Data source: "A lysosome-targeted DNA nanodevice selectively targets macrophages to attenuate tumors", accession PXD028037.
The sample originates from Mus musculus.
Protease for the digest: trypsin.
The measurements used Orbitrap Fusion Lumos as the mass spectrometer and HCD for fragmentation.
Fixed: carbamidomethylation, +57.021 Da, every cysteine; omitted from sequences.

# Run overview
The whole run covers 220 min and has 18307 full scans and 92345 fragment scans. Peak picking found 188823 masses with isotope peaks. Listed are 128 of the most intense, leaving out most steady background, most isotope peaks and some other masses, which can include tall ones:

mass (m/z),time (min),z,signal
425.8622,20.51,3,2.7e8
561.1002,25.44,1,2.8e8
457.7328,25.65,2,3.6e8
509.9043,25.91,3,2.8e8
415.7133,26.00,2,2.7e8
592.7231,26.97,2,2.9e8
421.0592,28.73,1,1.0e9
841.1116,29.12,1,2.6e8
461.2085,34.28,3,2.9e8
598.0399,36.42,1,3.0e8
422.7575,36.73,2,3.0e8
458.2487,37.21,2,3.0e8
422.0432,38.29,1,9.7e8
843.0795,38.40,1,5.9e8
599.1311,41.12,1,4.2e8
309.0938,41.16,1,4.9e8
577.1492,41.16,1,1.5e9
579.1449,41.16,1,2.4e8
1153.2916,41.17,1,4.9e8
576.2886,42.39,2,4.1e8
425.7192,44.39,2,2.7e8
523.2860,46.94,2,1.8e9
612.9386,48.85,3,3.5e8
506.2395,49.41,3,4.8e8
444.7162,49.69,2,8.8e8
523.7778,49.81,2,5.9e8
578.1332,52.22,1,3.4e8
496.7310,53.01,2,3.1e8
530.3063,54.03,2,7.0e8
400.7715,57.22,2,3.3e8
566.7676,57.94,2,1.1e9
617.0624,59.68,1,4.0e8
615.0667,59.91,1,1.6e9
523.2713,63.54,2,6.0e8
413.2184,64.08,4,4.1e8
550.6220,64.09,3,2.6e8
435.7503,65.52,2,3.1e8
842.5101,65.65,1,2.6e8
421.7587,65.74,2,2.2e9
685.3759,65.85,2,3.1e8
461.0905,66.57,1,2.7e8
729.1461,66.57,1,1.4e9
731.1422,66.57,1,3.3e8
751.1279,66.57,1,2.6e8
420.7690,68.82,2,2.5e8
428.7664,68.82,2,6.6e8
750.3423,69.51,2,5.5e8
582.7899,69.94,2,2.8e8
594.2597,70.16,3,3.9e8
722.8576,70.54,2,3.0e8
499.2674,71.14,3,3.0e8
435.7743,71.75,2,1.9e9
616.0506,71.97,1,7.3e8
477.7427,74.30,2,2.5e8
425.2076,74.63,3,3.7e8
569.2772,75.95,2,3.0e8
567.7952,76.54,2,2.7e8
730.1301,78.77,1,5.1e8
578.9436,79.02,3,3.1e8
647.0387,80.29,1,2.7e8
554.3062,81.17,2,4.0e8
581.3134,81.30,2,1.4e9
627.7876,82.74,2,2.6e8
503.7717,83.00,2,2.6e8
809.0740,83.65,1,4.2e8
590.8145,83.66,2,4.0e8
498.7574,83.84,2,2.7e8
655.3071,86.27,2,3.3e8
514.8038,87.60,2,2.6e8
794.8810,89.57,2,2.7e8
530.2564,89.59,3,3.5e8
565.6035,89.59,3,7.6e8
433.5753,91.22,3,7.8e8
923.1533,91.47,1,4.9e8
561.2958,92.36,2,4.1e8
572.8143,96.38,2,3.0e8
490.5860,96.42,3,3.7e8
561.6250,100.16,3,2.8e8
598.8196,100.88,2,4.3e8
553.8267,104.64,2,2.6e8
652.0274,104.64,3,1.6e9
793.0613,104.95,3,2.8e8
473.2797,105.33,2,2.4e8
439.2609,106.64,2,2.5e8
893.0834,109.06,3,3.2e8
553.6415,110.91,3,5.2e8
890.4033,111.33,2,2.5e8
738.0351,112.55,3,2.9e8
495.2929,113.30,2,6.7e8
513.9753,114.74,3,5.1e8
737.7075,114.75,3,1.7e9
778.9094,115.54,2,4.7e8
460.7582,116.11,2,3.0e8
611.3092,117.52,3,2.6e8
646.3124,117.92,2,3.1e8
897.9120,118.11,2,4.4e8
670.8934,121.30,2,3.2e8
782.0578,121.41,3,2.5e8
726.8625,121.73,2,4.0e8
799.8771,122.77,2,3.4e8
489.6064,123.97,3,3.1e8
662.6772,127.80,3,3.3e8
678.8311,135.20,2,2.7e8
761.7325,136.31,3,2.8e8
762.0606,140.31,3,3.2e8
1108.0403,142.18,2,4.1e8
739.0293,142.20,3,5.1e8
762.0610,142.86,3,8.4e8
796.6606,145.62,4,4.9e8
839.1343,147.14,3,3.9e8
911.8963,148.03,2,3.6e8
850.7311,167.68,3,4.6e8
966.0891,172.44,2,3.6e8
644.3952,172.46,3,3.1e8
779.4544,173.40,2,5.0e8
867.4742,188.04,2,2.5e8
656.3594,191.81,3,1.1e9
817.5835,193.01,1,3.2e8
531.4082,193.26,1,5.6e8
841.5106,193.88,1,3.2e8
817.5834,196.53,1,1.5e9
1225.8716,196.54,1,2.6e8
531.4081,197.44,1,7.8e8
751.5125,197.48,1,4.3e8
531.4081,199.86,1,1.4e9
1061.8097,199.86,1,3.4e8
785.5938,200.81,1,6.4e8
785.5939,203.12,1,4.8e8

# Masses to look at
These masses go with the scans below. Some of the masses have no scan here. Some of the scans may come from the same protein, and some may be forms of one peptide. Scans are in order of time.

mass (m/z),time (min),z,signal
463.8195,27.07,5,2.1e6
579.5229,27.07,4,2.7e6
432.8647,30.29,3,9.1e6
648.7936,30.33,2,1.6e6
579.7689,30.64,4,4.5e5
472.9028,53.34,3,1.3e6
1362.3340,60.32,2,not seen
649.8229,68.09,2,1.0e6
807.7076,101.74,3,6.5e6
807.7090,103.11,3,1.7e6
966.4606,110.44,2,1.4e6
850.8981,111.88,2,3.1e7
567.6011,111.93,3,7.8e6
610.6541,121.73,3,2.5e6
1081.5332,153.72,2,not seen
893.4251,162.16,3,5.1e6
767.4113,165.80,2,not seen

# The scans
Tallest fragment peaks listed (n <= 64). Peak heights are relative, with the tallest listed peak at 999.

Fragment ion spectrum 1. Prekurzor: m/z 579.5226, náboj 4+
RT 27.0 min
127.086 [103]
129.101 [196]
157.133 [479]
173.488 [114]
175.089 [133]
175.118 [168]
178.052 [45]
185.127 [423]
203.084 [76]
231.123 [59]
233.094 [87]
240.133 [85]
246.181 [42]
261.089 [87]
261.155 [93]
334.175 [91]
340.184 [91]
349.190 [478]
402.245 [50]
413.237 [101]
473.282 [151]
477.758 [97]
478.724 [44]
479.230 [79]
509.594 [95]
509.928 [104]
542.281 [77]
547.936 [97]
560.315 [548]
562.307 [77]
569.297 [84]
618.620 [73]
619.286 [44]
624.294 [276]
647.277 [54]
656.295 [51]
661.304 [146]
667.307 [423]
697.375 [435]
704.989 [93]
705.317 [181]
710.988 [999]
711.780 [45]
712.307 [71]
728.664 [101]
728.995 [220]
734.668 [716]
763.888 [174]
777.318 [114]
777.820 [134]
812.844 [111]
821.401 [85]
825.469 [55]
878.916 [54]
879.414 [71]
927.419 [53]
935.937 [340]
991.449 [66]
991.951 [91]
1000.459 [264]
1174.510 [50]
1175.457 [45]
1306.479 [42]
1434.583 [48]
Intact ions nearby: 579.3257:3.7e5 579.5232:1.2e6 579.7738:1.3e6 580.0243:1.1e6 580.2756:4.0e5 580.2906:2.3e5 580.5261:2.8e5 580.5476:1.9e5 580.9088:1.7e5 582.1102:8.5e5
Marked peaks:
  157.133 a2
  175.089 internal-AM-CO
  175.118 y1
  185.127 b2
  203.084 internal-AM
  233.094 internal-ME-CO
  261.089 internal-ME
  340.184 y6-H2O^2+
  349.190 y6^2+
  402.245 y3
  413.237 y7^2+
  473.282 y4
  477.758 y8^2+
  509.594 y13^3+
  509.928 y13^3+ isotope
  542.281 y9^2+
  547.936 y14^3+
  560.315 y5
  624.294 y16^3+
  667.307 y17^3+
  697.375 y6
  710.988 y18^3+
  734.668 y19^3+
  763.888 y13^2+
  821.401 y14^2+
  825.469 y7
  878.916 y15^2+
  879.414 y15^2+ isotope
  927.419 y16-NH3^2+
  935.937 y16^2+
  991.449 y17-H2O^2+
  991.951 y17-NH3^2+
  1000.459 y17^2+
Interpretation: IAMENDDGRTEEEKHSAVQR
Certainty: 99%

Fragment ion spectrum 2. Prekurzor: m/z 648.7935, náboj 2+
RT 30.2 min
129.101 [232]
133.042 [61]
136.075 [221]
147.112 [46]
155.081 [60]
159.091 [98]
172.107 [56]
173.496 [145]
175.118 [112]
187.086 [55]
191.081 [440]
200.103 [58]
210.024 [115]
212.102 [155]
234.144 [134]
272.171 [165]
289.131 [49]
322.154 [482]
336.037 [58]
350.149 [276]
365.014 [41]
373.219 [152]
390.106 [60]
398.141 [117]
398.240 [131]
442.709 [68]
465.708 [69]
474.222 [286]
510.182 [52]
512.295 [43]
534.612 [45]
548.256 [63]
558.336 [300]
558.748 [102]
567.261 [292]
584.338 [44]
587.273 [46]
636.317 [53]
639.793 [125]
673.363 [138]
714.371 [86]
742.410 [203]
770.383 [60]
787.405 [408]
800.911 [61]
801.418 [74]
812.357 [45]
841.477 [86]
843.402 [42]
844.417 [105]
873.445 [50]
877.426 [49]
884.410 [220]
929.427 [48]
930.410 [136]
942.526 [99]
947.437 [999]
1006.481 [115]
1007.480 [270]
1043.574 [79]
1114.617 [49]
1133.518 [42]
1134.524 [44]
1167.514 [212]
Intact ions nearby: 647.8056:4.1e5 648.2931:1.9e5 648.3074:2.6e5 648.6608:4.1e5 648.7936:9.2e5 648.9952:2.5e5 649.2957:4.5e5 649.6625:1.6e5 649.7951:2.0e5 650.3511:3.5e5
Marked peaks:
  133.042 imm. C(cam)
  136.075 imm. Y
  159.091 imm. W
  175.118 y1
  272.171 y2
  322.154 a2
  350.149 b2
  373.219 y3
  390.106 internal-CND
  465.708 y8-NH3^2+
  474.222 y8^2+
  510.182 b3
  558.336 y5
  558.748 y9-NH3^2+
  567.261 y9^2+
  639.793 parent-H2O^2+
  673.363 y6
  770.383 y7-NH3
  787.405 y7
  929.427 y8-H2O
  930.410 y8-NH3
  947.437 y8
  1133.518 y9
  1134.524 y9 isotope
Interpretation: YWCNDGKTPR
Certainty: 99%

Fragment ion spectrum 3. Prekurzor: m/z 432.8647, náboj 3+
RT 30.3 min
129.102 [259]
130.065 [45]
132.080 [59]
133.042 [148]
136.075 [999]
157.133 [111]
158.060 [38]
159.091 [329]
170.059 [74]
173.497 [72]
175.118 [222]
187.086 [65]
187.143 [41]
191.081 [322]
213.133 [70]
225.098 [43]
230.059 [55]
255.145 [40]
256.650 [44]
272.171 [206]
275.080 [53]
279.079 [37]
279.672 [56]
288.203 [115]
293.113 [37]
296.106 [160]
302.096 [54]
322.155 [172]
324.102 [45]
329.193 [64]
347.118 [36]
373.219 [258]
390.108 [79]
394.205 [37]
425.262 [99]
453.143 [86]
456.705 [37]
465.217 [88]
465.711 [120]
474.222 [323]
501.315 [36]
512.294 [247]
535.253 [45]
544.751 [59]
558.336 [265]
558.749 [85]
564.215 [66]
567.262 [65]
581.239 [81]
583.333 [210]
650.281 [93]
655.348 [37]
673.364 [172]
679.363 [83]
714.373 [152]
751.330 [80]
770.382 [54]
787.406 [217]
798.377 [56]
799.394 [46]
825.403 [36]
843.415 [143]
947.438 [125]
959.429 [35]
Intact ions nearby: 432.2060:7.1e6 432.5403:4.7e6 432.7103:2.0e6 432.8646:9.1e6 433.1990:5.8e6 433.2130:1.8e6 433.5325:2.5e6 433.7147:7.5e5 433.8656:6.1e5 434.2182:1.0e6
The same neutral mass as scan 2, at another charge and at about the same time. The peaks in common include that scan's y2, y3, y5, y6, y7, y8, y8^2+ and y9^2+.
Marked peaks:
  133.042 imm. C(cam)
  136.075 imm. Y
  159.091 imm. W
  175.118 y1
  255.145 y2-NH3
  272.171 y2
  275.080 internal-CN
  279.672 y5^2+
  322.155 a2
  347.118 internal-WC
  373.219 y3
  390.108 internal-CND
  394.205 y7^2+
  465.217 y8-H2O^2+
  465.711 y8-NH3^2+
  474.222 y8^2+
  501.315 y4
  558.336 y5
  558.749 y9-NH3^2+
  567.262 y9^2+
  655.348 y6-H2O
  673.364 y6
  770.382 y7-NH3
  787.406 y7
  947.438 y8
Interpretation: YWCNDGKTPR
Certainty: 99%
Looks chimeric with: KCYEMASHLR, 3+, precursor 432.21. Ions: y2 288.203, y3 425.262, y4 512.294, b4 581.239, y5 583.333, y6 714.373, y7 843.415

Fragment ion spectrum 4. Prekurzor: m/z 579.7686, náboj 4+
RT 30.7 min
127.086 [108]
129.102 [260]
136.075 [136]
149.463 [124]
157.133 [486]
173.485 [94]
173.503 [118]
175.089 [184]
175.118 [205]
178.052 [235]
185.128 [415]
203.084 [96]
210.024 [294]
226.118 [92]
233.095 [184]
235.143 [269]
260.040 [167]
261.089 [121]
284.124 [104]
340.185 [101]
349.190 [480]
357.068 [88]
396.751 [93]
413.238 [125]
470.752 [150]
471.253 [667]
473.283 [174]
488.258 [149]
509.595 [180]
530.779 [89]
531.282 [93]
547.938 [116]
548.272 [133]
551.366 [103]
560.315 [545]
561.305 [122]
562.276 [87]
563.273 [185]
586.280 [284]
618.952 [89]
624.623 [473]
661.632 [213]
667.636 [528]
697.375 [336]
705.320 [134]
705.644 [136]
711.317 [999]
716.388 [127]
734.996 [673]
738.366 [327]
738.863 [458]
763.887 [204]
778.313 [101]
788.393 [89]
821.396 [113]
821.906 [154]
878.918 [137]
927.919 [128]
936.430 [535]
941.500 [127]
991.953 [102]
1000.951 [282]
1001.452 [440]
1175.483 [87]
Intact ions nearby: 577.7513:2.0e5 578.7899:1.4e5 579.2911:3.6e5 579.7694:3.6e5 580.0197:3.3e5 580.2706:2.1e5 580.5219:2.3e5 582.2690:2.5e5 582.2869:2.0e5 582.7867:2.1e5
Compared with scan 1, this peptide measures about 0.98 Da heavier. The peaks in common include scan 1's y6, y6^2+, y7^2+, y13^2+, y13^3+, y14^2+, y14^3+ and y15^2+. Moved by the same mass, divided by the ion's charge: scan 1's y16^2+ to 936.430, y16^3+ to 624.623, y17^2+ to 1000.951, y17^3+ to 667.636, y18^3+ to 711.317.
Marked peaks:
  157.133 a2
  175.089 internal-AM-CO
  175.118 y1
  185.128 b2
  203.084 internal-AM
  233.095 internal-ME-CO
  261.089 internal-ME
  340.185 y6-H2O^2+
  349.190 y6^2+
  413.238 y7^2+
  473.283 y4
  509.595 y13^3+
  547.938 y14^3+
  548.272 y14^3+ isotope
  560.315 y5
  586.280 y15^3+
  624.623 y16^3+
  667.636 y17^3+
  697.375 y6
  711.317 y18^3+
  734.996 y19^3+
  763.887 y13^2+
  821.396 y14^2+
  878.918 y15^2+
  927.919 y16-NH3^2+
  936.430 y16^2+
  991.953 y17-H2O^2+
  1000.951 y17^2+
  1001.452 y17^2+ isotope
Interpretation: IAMEN[+0.9840]DDGRTEEEKHSAVQR
Certainty: 98%

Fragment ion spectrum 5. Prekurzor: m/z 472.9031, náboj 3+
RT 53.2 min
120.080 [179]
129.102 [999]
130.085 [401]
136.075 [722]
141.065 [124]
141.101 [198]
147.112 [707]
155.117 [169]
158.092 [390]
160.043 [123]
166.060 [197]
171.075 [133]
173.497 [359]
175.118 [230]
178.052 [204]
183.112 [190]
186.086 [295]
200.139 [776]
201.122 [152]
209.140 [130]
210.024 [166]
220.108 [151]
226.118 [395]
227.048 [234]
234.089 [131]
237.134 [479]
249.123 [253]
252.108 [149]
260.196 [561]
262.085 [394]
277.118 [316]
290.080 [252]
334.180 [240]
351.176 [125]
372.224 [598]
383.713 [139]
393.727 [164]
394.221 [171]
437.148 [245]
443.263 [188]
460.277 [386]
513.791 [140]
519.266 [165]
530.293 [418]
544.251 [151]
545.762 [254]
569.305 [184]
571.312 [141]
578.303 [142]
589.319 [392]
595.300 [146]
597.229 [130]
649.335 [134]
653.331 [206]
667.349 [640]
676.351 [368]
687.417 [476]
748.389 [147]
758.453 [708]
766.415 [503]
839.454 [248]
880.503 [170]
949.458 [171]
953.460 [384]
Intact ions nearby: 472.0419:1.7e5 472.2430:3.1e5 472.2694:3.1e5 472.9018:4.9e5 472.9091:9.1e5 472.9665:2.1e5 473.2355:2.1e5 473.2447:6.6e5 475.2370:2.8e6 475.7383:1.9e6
Marked peaks:
  120.080 imm. F
  129.102 y1-H2O
  130.085 y1-NH3
  147.112 y1
  234.089 a2
  262.085 b2
  334.180 y6^2+
  372.224 y3
  383.713 y7^2+
  437.148 internal-CEF
  443.263 y4
  513.791 y9^2+
  530.293 y5
  569.305 y10-H2O^2+
  578.303 y10^2+
  649.335 y6-H2O
  667.349 y6
  766.415 y7
Interpretation: TCEFIVHSAPQK
Certainty: 99%

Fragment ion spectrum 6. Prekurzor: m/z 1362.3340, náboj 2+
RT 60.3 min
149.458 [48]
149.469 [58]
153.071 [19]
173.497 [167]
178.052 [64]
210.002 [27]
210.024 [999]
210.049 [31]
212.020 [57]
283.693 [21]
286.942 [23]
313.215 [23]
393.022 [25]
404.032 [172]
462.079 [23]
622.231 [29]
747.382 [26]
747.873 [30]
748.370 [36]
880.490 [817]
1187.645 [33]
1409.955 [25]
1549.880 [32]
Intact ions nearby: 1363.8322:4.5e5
Marked peaks: none
Interpretation: no confident match

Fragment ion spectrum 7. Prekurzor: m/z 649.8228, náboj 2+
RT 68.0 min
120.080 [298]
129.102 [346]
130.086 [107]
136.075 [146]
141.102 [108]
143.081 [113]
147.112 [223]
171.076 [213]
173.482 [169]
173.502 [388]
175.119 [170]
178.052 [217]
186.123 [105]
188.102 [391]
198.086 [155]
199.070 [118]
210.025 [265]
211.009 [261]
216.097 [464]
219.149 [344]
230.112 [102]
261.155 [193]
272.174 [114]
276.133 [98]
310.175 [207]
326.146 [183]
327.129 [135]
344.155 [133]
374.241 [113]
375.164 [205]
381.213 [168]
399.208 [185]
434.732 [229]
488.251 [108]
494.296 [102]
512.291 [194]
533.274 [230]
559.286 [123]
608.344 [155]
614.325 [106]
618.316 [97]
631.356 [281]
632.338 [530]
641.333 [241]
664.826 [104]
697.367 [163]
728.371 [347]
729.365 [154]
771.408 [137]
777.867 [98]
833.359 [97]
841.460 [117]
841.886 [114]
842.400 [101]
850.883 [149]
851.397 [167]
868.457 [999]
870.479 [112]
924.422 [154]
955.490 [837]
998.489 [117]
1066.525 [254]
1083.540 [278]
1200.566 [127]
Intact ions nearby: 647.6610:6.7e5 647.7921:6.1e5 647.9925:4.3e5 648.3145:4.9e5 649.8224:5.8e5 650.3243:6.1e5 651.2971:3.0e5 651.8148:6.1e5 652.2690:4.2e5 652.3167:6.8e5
Marked peaks:
  129.102 y1-H2O
  130.086 y1-NH3
  136.075 imm. Y
  147.112 y1
  188.102 a2
  198.086 b2-H2O
  199.070 b2-NH3
  216.097 b2
  230.112 internal-TQ
  310.175 y2
  326.146 b3-H2O
  327.129 b3-NH3
  344.155 b3
  375.164 internal-PYN
  381.213 y3
  434.732 y7^2+
  488.251 internal-PYNL
  494.296 y4
  533.274 y9-H2O^2+
  559.286 internal-PYNLA
  608.344 y5
  771.408 y6
  868.457 y7
  955.490 y8
  1066.525 y9-NH3
  1083.540 y9
Interpretation: NTQSPYNLAYK
Certainty: 99%

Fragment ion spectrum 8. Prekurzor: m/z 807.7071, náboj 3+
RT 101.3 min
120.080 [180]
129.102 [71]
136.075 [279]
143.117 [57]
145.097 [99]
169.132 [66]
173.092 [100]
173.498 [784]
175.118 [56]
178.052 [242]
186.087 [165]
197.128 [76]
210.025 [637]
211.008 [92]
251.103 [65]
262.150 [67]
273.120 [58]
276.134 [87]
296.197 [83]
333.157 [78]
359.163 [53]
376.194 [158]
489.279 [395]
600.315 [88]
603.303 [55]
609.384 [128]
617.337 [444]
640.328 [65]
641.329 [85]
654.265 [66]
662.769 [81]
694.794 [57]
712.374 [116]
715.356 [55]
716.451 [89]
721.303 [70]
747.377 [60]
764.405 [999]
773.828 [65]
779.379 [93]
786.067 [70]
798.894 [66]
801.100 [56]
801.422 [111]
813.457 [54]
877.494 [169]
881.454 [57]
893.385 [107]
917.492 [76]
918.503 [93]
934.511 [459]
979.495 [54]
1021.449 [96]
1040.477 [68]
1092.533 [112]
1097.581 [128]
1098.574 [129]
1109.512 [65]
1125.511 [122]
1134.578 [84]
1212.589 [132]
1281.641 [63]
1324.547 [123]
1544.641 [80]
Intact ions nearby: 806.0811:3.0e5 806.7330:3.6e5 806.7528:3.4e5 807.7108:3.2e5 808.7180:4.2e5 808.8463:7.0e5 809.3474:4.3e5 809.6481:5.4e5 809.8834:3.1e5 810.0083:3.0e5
Marked peaks:
  120.080 imm. F
  136.075 imm. Y
  145.097 a2
  173.092 b2
  175.118 y1
  262.150 y2
  276.134 internal-FQ
  359.163 y3-NH3
  376.194 y3
  489.279 y4
  600.315 y5-NH3
  617.337 y5
  654.265 b12-NH3^2+
  662.769 b12^2+
  747.377 y6-NH3
  764.405 y6
  877.494 y7
  893.385 b8
  917.492 y8-NH3
  934.511 y8
  1021.449 b9
  1097.581 y9
  1212.589 y10
  1324.547 b12
  1544.641 b14
Interpretation: ATN[+0.9840]YNRGDQSTDYGIFQINSR
Certainty: 55%
Close rivals: ATNYN[+0.9840]RGDQSTDYGIFQINSR (30%); ATNYNR[+0.9840]GDQSTDYGIFQINSR (10%)

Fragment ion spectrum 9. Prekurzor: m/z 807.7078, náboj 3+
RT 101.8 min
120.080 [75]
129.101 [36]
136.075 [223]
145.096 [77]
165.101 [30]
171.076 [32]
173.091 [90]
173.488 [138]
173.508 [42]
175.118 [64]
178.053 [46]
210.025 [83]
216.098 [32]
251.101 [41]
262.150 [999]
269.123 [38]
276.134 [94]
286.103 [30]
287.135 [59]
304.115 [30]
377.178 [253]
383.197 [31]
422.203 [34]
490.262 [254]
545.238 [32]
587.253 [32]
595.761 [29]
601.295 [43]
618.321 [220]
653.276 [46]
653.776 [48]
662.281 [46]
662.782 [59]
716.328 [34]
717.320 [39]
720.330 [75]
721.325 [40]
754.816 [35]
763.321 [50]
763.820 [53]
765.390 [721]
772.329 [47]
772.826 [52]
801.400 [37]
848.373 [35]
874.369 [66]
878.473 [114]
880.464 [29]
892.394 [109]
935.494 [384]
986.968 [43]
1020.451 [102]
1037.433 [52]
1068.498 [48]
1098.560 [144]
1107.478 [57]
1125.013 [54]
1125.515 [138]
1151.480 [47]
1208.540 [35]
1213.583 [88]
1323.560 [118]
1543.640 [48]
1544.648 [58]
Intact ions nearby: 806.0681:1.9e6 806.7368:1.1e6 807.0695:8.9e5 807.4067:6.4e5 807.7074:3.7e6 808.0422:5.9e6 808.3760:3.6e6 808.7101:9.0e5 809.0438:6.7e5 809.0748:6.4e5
Marked peaks:
  120.080 imm. F
  136.075 imm. Y
  145.096 a2
  173.091 b2
  175.118 y1
  216.098 internal-TN
  262.150 y2
  269.123 b3-H2O
  276.134 internal-FQ
  286.103 internal-STD-H2O
  287.135 b3
  304.115 internal-STD
  377.178 y3
  383.197 y6^2+
  490.262 y4
  545.238 b10-H2O^2+
  595.761 b11-H2O^2+
  601.295 y5-NH3
  618.321 y5
  653.276 b12-H2O^2+
  653.776 b12-NH3^2+
  662.281 b12^2+
  662.782 b12^2+ isotope
  763.321 b14-H2O^2+
  763.820 b14-NH3^2+
  765.390 y6
  772.329 b14^2+
  772.826 b14^2+ isotope
  874.369 b8-H2O
  878.473 y7
  892.394 b8
  935.494 y8
  1020.451 b9
  1098.560 y9
  1107.478 b10
  1125.013 y19^2+
  1125.515 y19^2+ isotope
  1208.540 b11
  1213.583 y10
  1323.560 b12
  1543.640 b14
  1544.648 b14 isotope
Interpretation: ATNYNRGDQSTDYGIFQIN[+0.9840]SR
Certainty: 99%

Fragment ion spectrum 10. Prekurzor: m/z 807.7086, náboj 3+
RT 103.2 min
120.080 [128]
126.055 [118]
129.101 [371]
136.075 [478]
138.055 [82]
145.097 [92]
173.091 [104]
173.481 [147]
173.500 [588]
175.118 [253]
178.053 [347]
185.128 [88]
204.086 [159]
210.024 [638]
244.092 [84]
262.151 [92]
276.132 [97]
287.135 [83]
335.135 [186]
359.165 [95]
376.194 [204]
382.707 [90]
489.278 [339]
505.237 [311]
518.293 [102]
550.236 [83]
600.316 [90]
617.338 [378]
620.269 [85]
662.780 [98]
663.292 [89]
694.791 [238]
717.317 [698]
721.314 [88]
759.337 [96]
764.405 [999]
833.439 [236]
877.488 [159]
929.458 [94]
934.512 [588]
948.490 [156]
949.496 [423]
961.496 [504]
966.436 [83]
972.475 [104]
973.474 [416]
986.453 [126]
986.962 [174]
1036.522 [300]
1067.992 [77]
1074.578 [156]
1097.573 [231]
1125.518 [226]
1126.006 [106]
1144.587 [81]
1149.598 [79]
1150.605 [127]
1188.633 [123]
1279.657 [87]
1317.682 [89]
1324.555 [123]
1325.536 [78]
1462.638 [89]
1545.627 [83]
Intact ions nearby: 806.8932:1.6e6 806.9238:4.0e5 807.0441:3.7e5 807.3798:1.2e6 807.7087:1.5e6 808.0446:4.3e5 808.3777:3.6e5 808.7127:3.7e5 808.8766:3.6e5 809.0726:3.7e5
Same precursor as scan 9. A modification may sit on another residue here, which would move the fragments between the two sites. The peaks in common include that scan's b2, b3, y1 and y2.
Marked peaks:
  120.080 imm. F
  136.075 imm. Y
  145.097 a2
  173.091 b2
  175.118 y1
  262.151 y2
  287.135 b3
  359.165 y3-NH3
  376.194 y3
  382.707 y6^2+
  489.278 y4
  600.316 y5-NH3
  617.338 y5
  662.780 b12^2+
  764.405 y6
  877.488 y7
  934.512 y8
  986.453 y17^2+
  986.962 y17^2+ isotope
  1067.992 y18^2+
  1097.573 y9
  1324.555 b12
Interpretation: ATNYN[+0.9840]RGDQSTDYGIFQINSR
Certainty: 85%

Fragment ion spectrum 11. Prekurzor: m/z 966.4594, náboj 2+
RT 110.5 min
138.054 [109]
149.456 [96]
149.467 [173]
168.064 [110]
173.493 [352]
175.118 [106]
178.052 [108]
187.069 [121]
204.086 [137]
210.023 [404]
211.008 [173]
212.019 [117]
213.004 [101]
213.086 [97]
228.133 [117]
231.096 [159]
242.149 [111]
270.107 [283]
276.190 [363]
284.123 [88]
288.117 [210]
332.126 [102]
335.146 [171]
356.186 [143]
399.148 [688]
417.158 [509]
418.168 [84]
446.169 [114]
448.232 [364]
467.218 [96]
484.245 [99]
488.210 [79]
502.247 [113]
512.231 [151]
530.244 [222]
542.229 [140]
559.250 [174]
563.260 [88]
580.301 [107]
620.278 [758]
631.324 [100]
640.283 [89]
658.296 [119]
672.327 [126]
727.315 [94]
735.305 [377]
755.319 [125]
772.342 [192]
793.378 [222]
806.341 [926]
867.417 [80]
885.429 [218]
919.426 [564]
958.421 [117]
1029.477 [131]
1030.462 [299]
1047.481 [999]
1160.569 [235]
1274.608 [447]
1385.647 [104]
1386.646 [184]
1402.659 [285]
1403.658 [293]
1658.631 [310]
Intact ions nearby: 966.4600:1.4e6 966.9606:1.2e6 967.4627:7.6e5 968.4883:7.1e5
Marked peaks:
  175.118 y1
  187.069 b2
  213.086 internal-TE-H2O
  228.133 internal-NI
  231.096 internal-TE
  242.149 internal-IQ
  270.107 b3-H2O
  288.117 b3
  335.146 y2
  399.148 b4-H2O
  417.158 b4
  446.169 internal-GDIC
  448.232 y3
  484.245 internal-QNIQ
  502.247 a5
  512.231 b5-H2O
  530.244 b5
  563.260 y4
  620.278 y5
  640.283 b6-H2O
  658.296 b6
  735.305 y6
  755.319 b7-NH3
  772.342 b7
  806.341 y7
  867.417 b8-H2O
  885.429 b8
  919.426 y8
  1029.477 y9-H2O
  1030.462 y9-NH3
  1047.481 y9
  1160.569 y10
  1274.608 y11
  1385.647 y12-NH3
  1402.659 y12
  1403.658 y12 isotope
Interpretation: DATEIQNIQIADGDICR
Certainty: 99%

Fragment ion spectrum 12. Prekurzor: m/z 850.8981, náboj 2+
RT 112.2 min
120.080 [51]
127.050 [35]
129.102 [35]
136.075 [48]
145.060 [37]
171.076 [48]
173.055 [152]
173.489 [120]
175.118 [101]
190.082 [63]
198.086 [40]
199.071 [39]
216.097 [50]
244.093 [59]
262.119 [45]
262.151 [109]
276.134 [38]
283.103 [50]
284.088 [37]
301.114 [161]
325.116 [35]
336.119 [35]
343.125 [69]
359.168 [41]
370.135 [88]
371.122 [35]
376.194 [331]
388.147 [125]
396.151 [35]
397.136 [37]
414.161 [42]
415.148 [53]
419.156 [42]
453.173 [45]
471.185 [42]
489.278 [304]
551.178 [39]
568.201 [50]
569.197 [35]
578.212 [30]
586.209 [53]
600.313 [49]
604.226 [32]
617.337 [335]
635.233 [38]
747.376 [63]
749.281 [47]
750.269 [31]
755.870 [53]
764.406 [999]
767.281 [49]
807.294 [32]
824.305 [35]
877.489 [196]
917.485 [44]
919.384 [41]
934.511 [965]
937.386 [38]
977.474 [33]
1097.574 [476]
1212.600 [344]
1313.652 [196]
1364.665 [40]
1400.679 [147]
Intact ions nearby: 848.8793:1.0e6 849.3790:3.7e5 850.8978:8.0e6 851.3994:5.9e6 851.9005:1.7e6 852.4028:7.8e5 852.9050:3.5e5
Against scan 10, this peptide measures about 720.32 Da lighter. Shared peaks include that scan's y2, y3, y4, y5, y6, y7, y8 and y9. Shifted by that mass: that scan's b12 to 604.226 (b6 here).
Marked peaks:
  120.080 imm. F
  136.075 imm. Y
  145.060 a2
  173.055 b2
  175.118 y1
  198.086 internal-QS-H2O
  216.097 internal-QS
  244.093 internal-DQ
  262.151 y2
  276.134 internal-FQ
  283.103 b3-H2O
  284.088 b3-NH3
  301.114 b3
  336.119 internal-DYG
  359.168 y3-NH3
  370.135 b4-H2O
  371.122 b4-NH3
  376.194 y3
  388.147 b4
  471.185 b5-H2O
  489.278 y4
  586.209 b6-H2O
  600.313 y5-NH3
  604.226 b6
  617.337 y5
  747.376 y6-NH3
  749.281 b7-H2O
  755.870 y13-H2O^2+
  764.406 y6
  767.281 b7
  824.305 b8
  877.489 y7
  917.485 y8-NH3
  919.384 b9-H2O
  934.511 y8
  937.386 b9
  1097.574 y9
  1212.600 y10
  1313.652 y11
  1400.679 y12
Interpretation: GDQSTDYGIFQINSR
Certainty: 99%

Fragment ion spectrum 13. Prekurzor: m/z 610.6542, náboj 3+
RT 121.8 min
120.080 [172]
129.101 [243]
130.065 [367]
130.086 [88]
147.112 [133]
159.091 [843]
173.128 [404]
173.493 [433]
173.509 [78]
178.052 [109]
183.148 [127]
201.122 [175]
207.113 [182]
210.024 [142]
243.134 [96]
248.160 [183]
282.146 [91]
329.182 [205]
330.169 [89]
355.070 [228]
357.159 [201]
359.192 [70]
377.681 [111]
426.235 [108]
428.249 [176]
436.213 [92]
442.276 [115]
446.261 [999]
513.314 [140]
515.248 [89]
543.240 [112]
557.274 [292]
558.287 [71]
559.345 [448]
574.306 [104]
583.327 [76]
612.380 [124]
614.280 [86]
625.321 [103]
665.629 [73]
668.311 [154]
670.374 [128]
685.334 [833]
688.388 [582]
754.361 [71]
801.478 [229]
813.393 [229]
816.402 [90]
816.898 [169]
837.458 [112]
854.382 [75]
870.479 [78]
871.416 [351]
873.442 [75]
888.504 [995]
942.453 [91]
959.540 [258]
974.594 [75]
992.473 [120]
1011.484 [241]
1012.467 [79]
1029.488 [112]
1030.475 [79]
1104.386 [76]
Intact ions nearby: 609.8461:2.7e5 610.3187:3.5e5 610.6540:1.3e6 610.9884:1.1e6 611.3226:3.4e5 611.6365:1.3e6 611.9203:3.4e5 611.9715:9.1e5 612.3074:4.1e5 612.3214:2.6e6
Marked peaks:
  129.101 y1-H2O
  130.086 y1-NH3
  147.112 y1
  159.091 imm. W
  173.128 internal-SL-CO
  201.122 internal-SL
  243.134 internal-LE
  248.160 y2
  329.182 b3
  330.169 internal-SLE
  357.159 internal-PMQ
  426.235 b4
  428.249 y4-H2O
  436.213 b7^2+
  446.261 y4
  515.248 b9^2+
  543.240 internal-PMQW
  557.274 b5
  559.345 y5
  614.280 internal-PMQWA
  668.311 b6-NH3
  670.374 y6-H2O
  685.334 b6
  688.388 y6
  801.478 y7
  854.382 b7-NH3
  871.416 b7
  888.504 y8
  942.453 b8
  959.540 y9
  1011.484 b9-H2O
  1012.467 b9-NH3
  1029.488 b9
Interpretation: KAEPMQWASLELPTTK
Certainty: 99%

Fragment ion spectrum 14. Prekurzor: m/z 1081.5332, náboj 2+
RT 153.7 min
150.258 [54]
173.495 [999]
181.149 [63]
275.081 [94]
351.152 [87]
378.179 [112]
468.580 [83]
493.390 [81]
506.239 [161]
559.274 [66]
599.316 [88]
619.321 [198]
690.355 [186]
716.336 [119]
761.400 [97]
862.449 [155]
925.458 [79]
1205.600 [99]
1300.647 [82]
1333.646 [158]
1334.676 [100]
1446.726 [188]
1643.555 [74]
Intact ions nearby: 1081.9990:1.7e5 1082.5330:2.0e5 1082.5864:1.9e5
Marked peaks:
  275.081 internal-NC
  378.179 y3
  506.239 y4
  619.321 y5
  690.355 y6
  716.336 b7
  761.400 y7
  862.449 y8
  1205.600 y11
  1333.646 y12
  1446.726 y13
Interpretation: GINCSALLQDDITAAIQCAK
Certainty: 90%

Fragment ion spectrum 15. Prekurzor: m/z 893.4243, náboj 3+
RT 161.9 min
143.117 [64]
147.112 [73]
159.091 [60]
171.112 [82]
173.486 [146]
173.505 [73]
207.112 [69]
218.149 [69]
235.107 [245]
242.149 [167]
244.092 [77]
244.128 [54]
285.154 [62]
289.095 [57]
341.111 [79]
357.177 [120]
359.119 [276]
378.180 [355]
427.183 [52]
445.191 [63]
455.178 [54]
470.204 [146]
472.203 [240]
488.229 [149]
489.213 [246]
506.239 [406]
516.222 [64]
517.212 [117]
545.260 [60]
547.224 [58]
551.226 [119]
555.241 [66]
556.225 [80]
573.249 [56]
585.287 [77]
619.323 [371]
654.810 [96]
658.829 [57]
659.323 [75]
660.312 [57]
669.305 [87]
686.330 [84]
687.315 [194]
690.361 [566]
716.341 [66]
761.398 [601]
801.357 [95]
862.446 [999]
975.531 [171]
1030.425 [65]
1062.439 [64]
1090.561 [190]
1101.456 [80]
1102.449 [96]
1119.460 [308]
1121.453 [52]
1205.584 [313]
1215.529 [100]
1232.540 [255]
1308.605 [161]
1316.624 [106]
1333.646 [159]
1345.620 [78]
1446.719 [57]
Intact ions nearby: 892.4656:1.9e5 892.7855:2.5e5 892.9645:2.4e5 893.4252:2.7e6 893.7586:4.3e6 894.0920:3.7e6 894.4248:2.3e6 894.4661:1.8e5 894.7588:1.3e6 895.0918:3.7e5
Against scan 14, the neutral mass is about 516.20 Da heavier. Recurring here: scan 14's y4, y5, y6, y7, y8, y11, y12 and y13. Shifted by that mass: that scan's b7 to 1232.540 (b12 here).
Marked peaks:
  143.117 a2
  147.112 y1
  171.112 b2
  218.149 y2
  242.149 internal-LQ
  244.092 internal-QD
  244.128 internal-TAA
  285.154 b3
  289.095 internal-QC
  357.177 internal-LQD
  359.119 internal-QDD
  378.180 y3
  445.191 internal-DDIT
  472.203 internal-LQDD
  488.229 y4-H2O
  489.213 y4-NH3
  506.239 y4
  516.222 b5
  555.241 b6-H2O
  556.225 b6-NH3
  573.249 b6
  619.323 y5
  669.305 b7-NH3
  686.330 b7
  690.361 y6
  761.398 y7
  801.357 b8
  862.446 y8
  975.531 y9
  1090.561 y10
  1101.456 b11-H2O
  1119.460 b11
  1205.584 y11
  1215.529 b12-NH3
  1232.540 b12
  1316.624 y12-NH3
  1333.646 y12
  1345.620 b13
  1446.719 y13
Interpretation: AVNACGIN[+0.9840]CSALLQDDITAAIQCAK
Certainty: 70%
Close rivals: AVN[+0.9840]ACGINCSALLQDDITAAIQCAK (20%)

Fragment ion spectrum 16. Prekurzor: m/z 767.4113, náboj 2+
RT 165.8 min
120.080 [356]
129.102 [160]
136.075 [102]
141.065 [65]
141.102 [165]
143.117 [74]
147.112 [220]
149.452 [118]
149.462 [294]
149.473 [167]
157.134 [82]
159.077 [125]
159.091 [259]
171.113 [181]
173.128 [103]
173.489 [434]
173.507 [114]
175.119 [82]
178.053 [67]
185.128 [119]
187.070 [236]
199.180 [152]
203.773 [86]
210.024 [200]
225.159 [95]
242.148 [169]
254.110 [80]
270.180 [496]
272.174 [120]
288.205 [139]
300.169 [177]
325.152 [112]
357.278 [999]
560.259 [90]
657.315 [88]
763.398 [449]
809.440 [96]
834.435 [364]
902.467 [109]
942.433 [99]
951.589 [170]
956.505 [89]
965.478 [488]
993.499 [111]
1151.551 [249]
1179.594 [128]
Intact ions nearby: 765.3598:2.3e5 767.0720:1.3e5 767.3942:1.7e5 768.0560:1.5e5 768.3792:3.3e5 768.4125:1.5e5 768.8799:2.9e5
Marked peaks:
  129.102 y1-H2O
  136.075 imm. Y
  143.117 a2
  147.112 y1
  159.091 imm. W
  171.113 b2
  270.180 b3
  763.398 y7
  834.435 y8
  965.478 y9
  1151.551 y10
Interpretation: GLVLWMAPDGLYAK
Certainty: 99%

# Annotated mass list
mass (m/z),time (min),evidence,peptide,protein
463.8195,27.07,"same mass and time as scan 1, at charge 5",IAMENDDGRTEEEKHSAVQR,Atxn2l
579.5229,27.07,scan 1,IAMENDDGRTEEEKHSAVQR,Atxn2l
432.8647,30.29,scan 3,YWCNDGKTPR,Lyz2 (or a close relative)
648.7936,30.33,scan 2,YWCNDGKTPR,Lyz2 (or a close relative)
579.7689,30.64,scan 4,IAMEN[+0.9840]DDGRTEEEKHSAVQR,Atxn2l
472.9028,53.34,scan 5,TCEFIVHSAPQK,Vps26c
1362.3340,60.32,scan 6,not assigned,-
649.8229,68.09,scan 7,NTQSPYNLAYK,Atp6ap2
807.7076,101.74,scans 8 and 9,ATNYNRGDQSTDYGIFQIN[+0.9840]SR,Lyz2
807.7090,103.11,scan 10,ATNYN[+0.9840]RGDQSTDYGIFQINSR,Lyz2
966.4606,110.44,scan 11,DATEIQNIQIADGDICR,Vps26c
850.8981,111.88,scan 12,GDQSTDYGIFQINSR,Lyz2
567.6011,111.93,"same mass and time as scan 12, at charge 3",GDQSTDYGIFQINSR,Lyz2
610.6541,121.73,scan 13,KAEPMQWASLELPTTK,Chordc1
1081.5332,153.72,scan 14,GINCSALLQDDITAAIQCAK,Lyz2 (or a close relative)
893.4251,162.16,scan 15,AVNACGIN[+0.9840]CSALLQDDITAAIQCAK (site uncertain),Lyz2
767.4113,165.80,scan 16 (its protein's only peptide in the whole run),GLVLWMAPDGLYAK,Irf4 (rests on one peptide)

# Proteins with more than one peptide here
- Scans 2, 3, 8, 9, 10, 12, 14 and 15: 5 peptides of Lysozyme C-2 (Lyz2, P08905). These scans cover residues 60-115 of its 148 residues. 2 of the peptides could also come from a close relative.
- Scans 5 and 11: 2 peptides of Vacuolar protein sorting-associated protein 26C (Vps26c, O35075). These scans cover residues 136-147 and 228-244 of its 297 residues.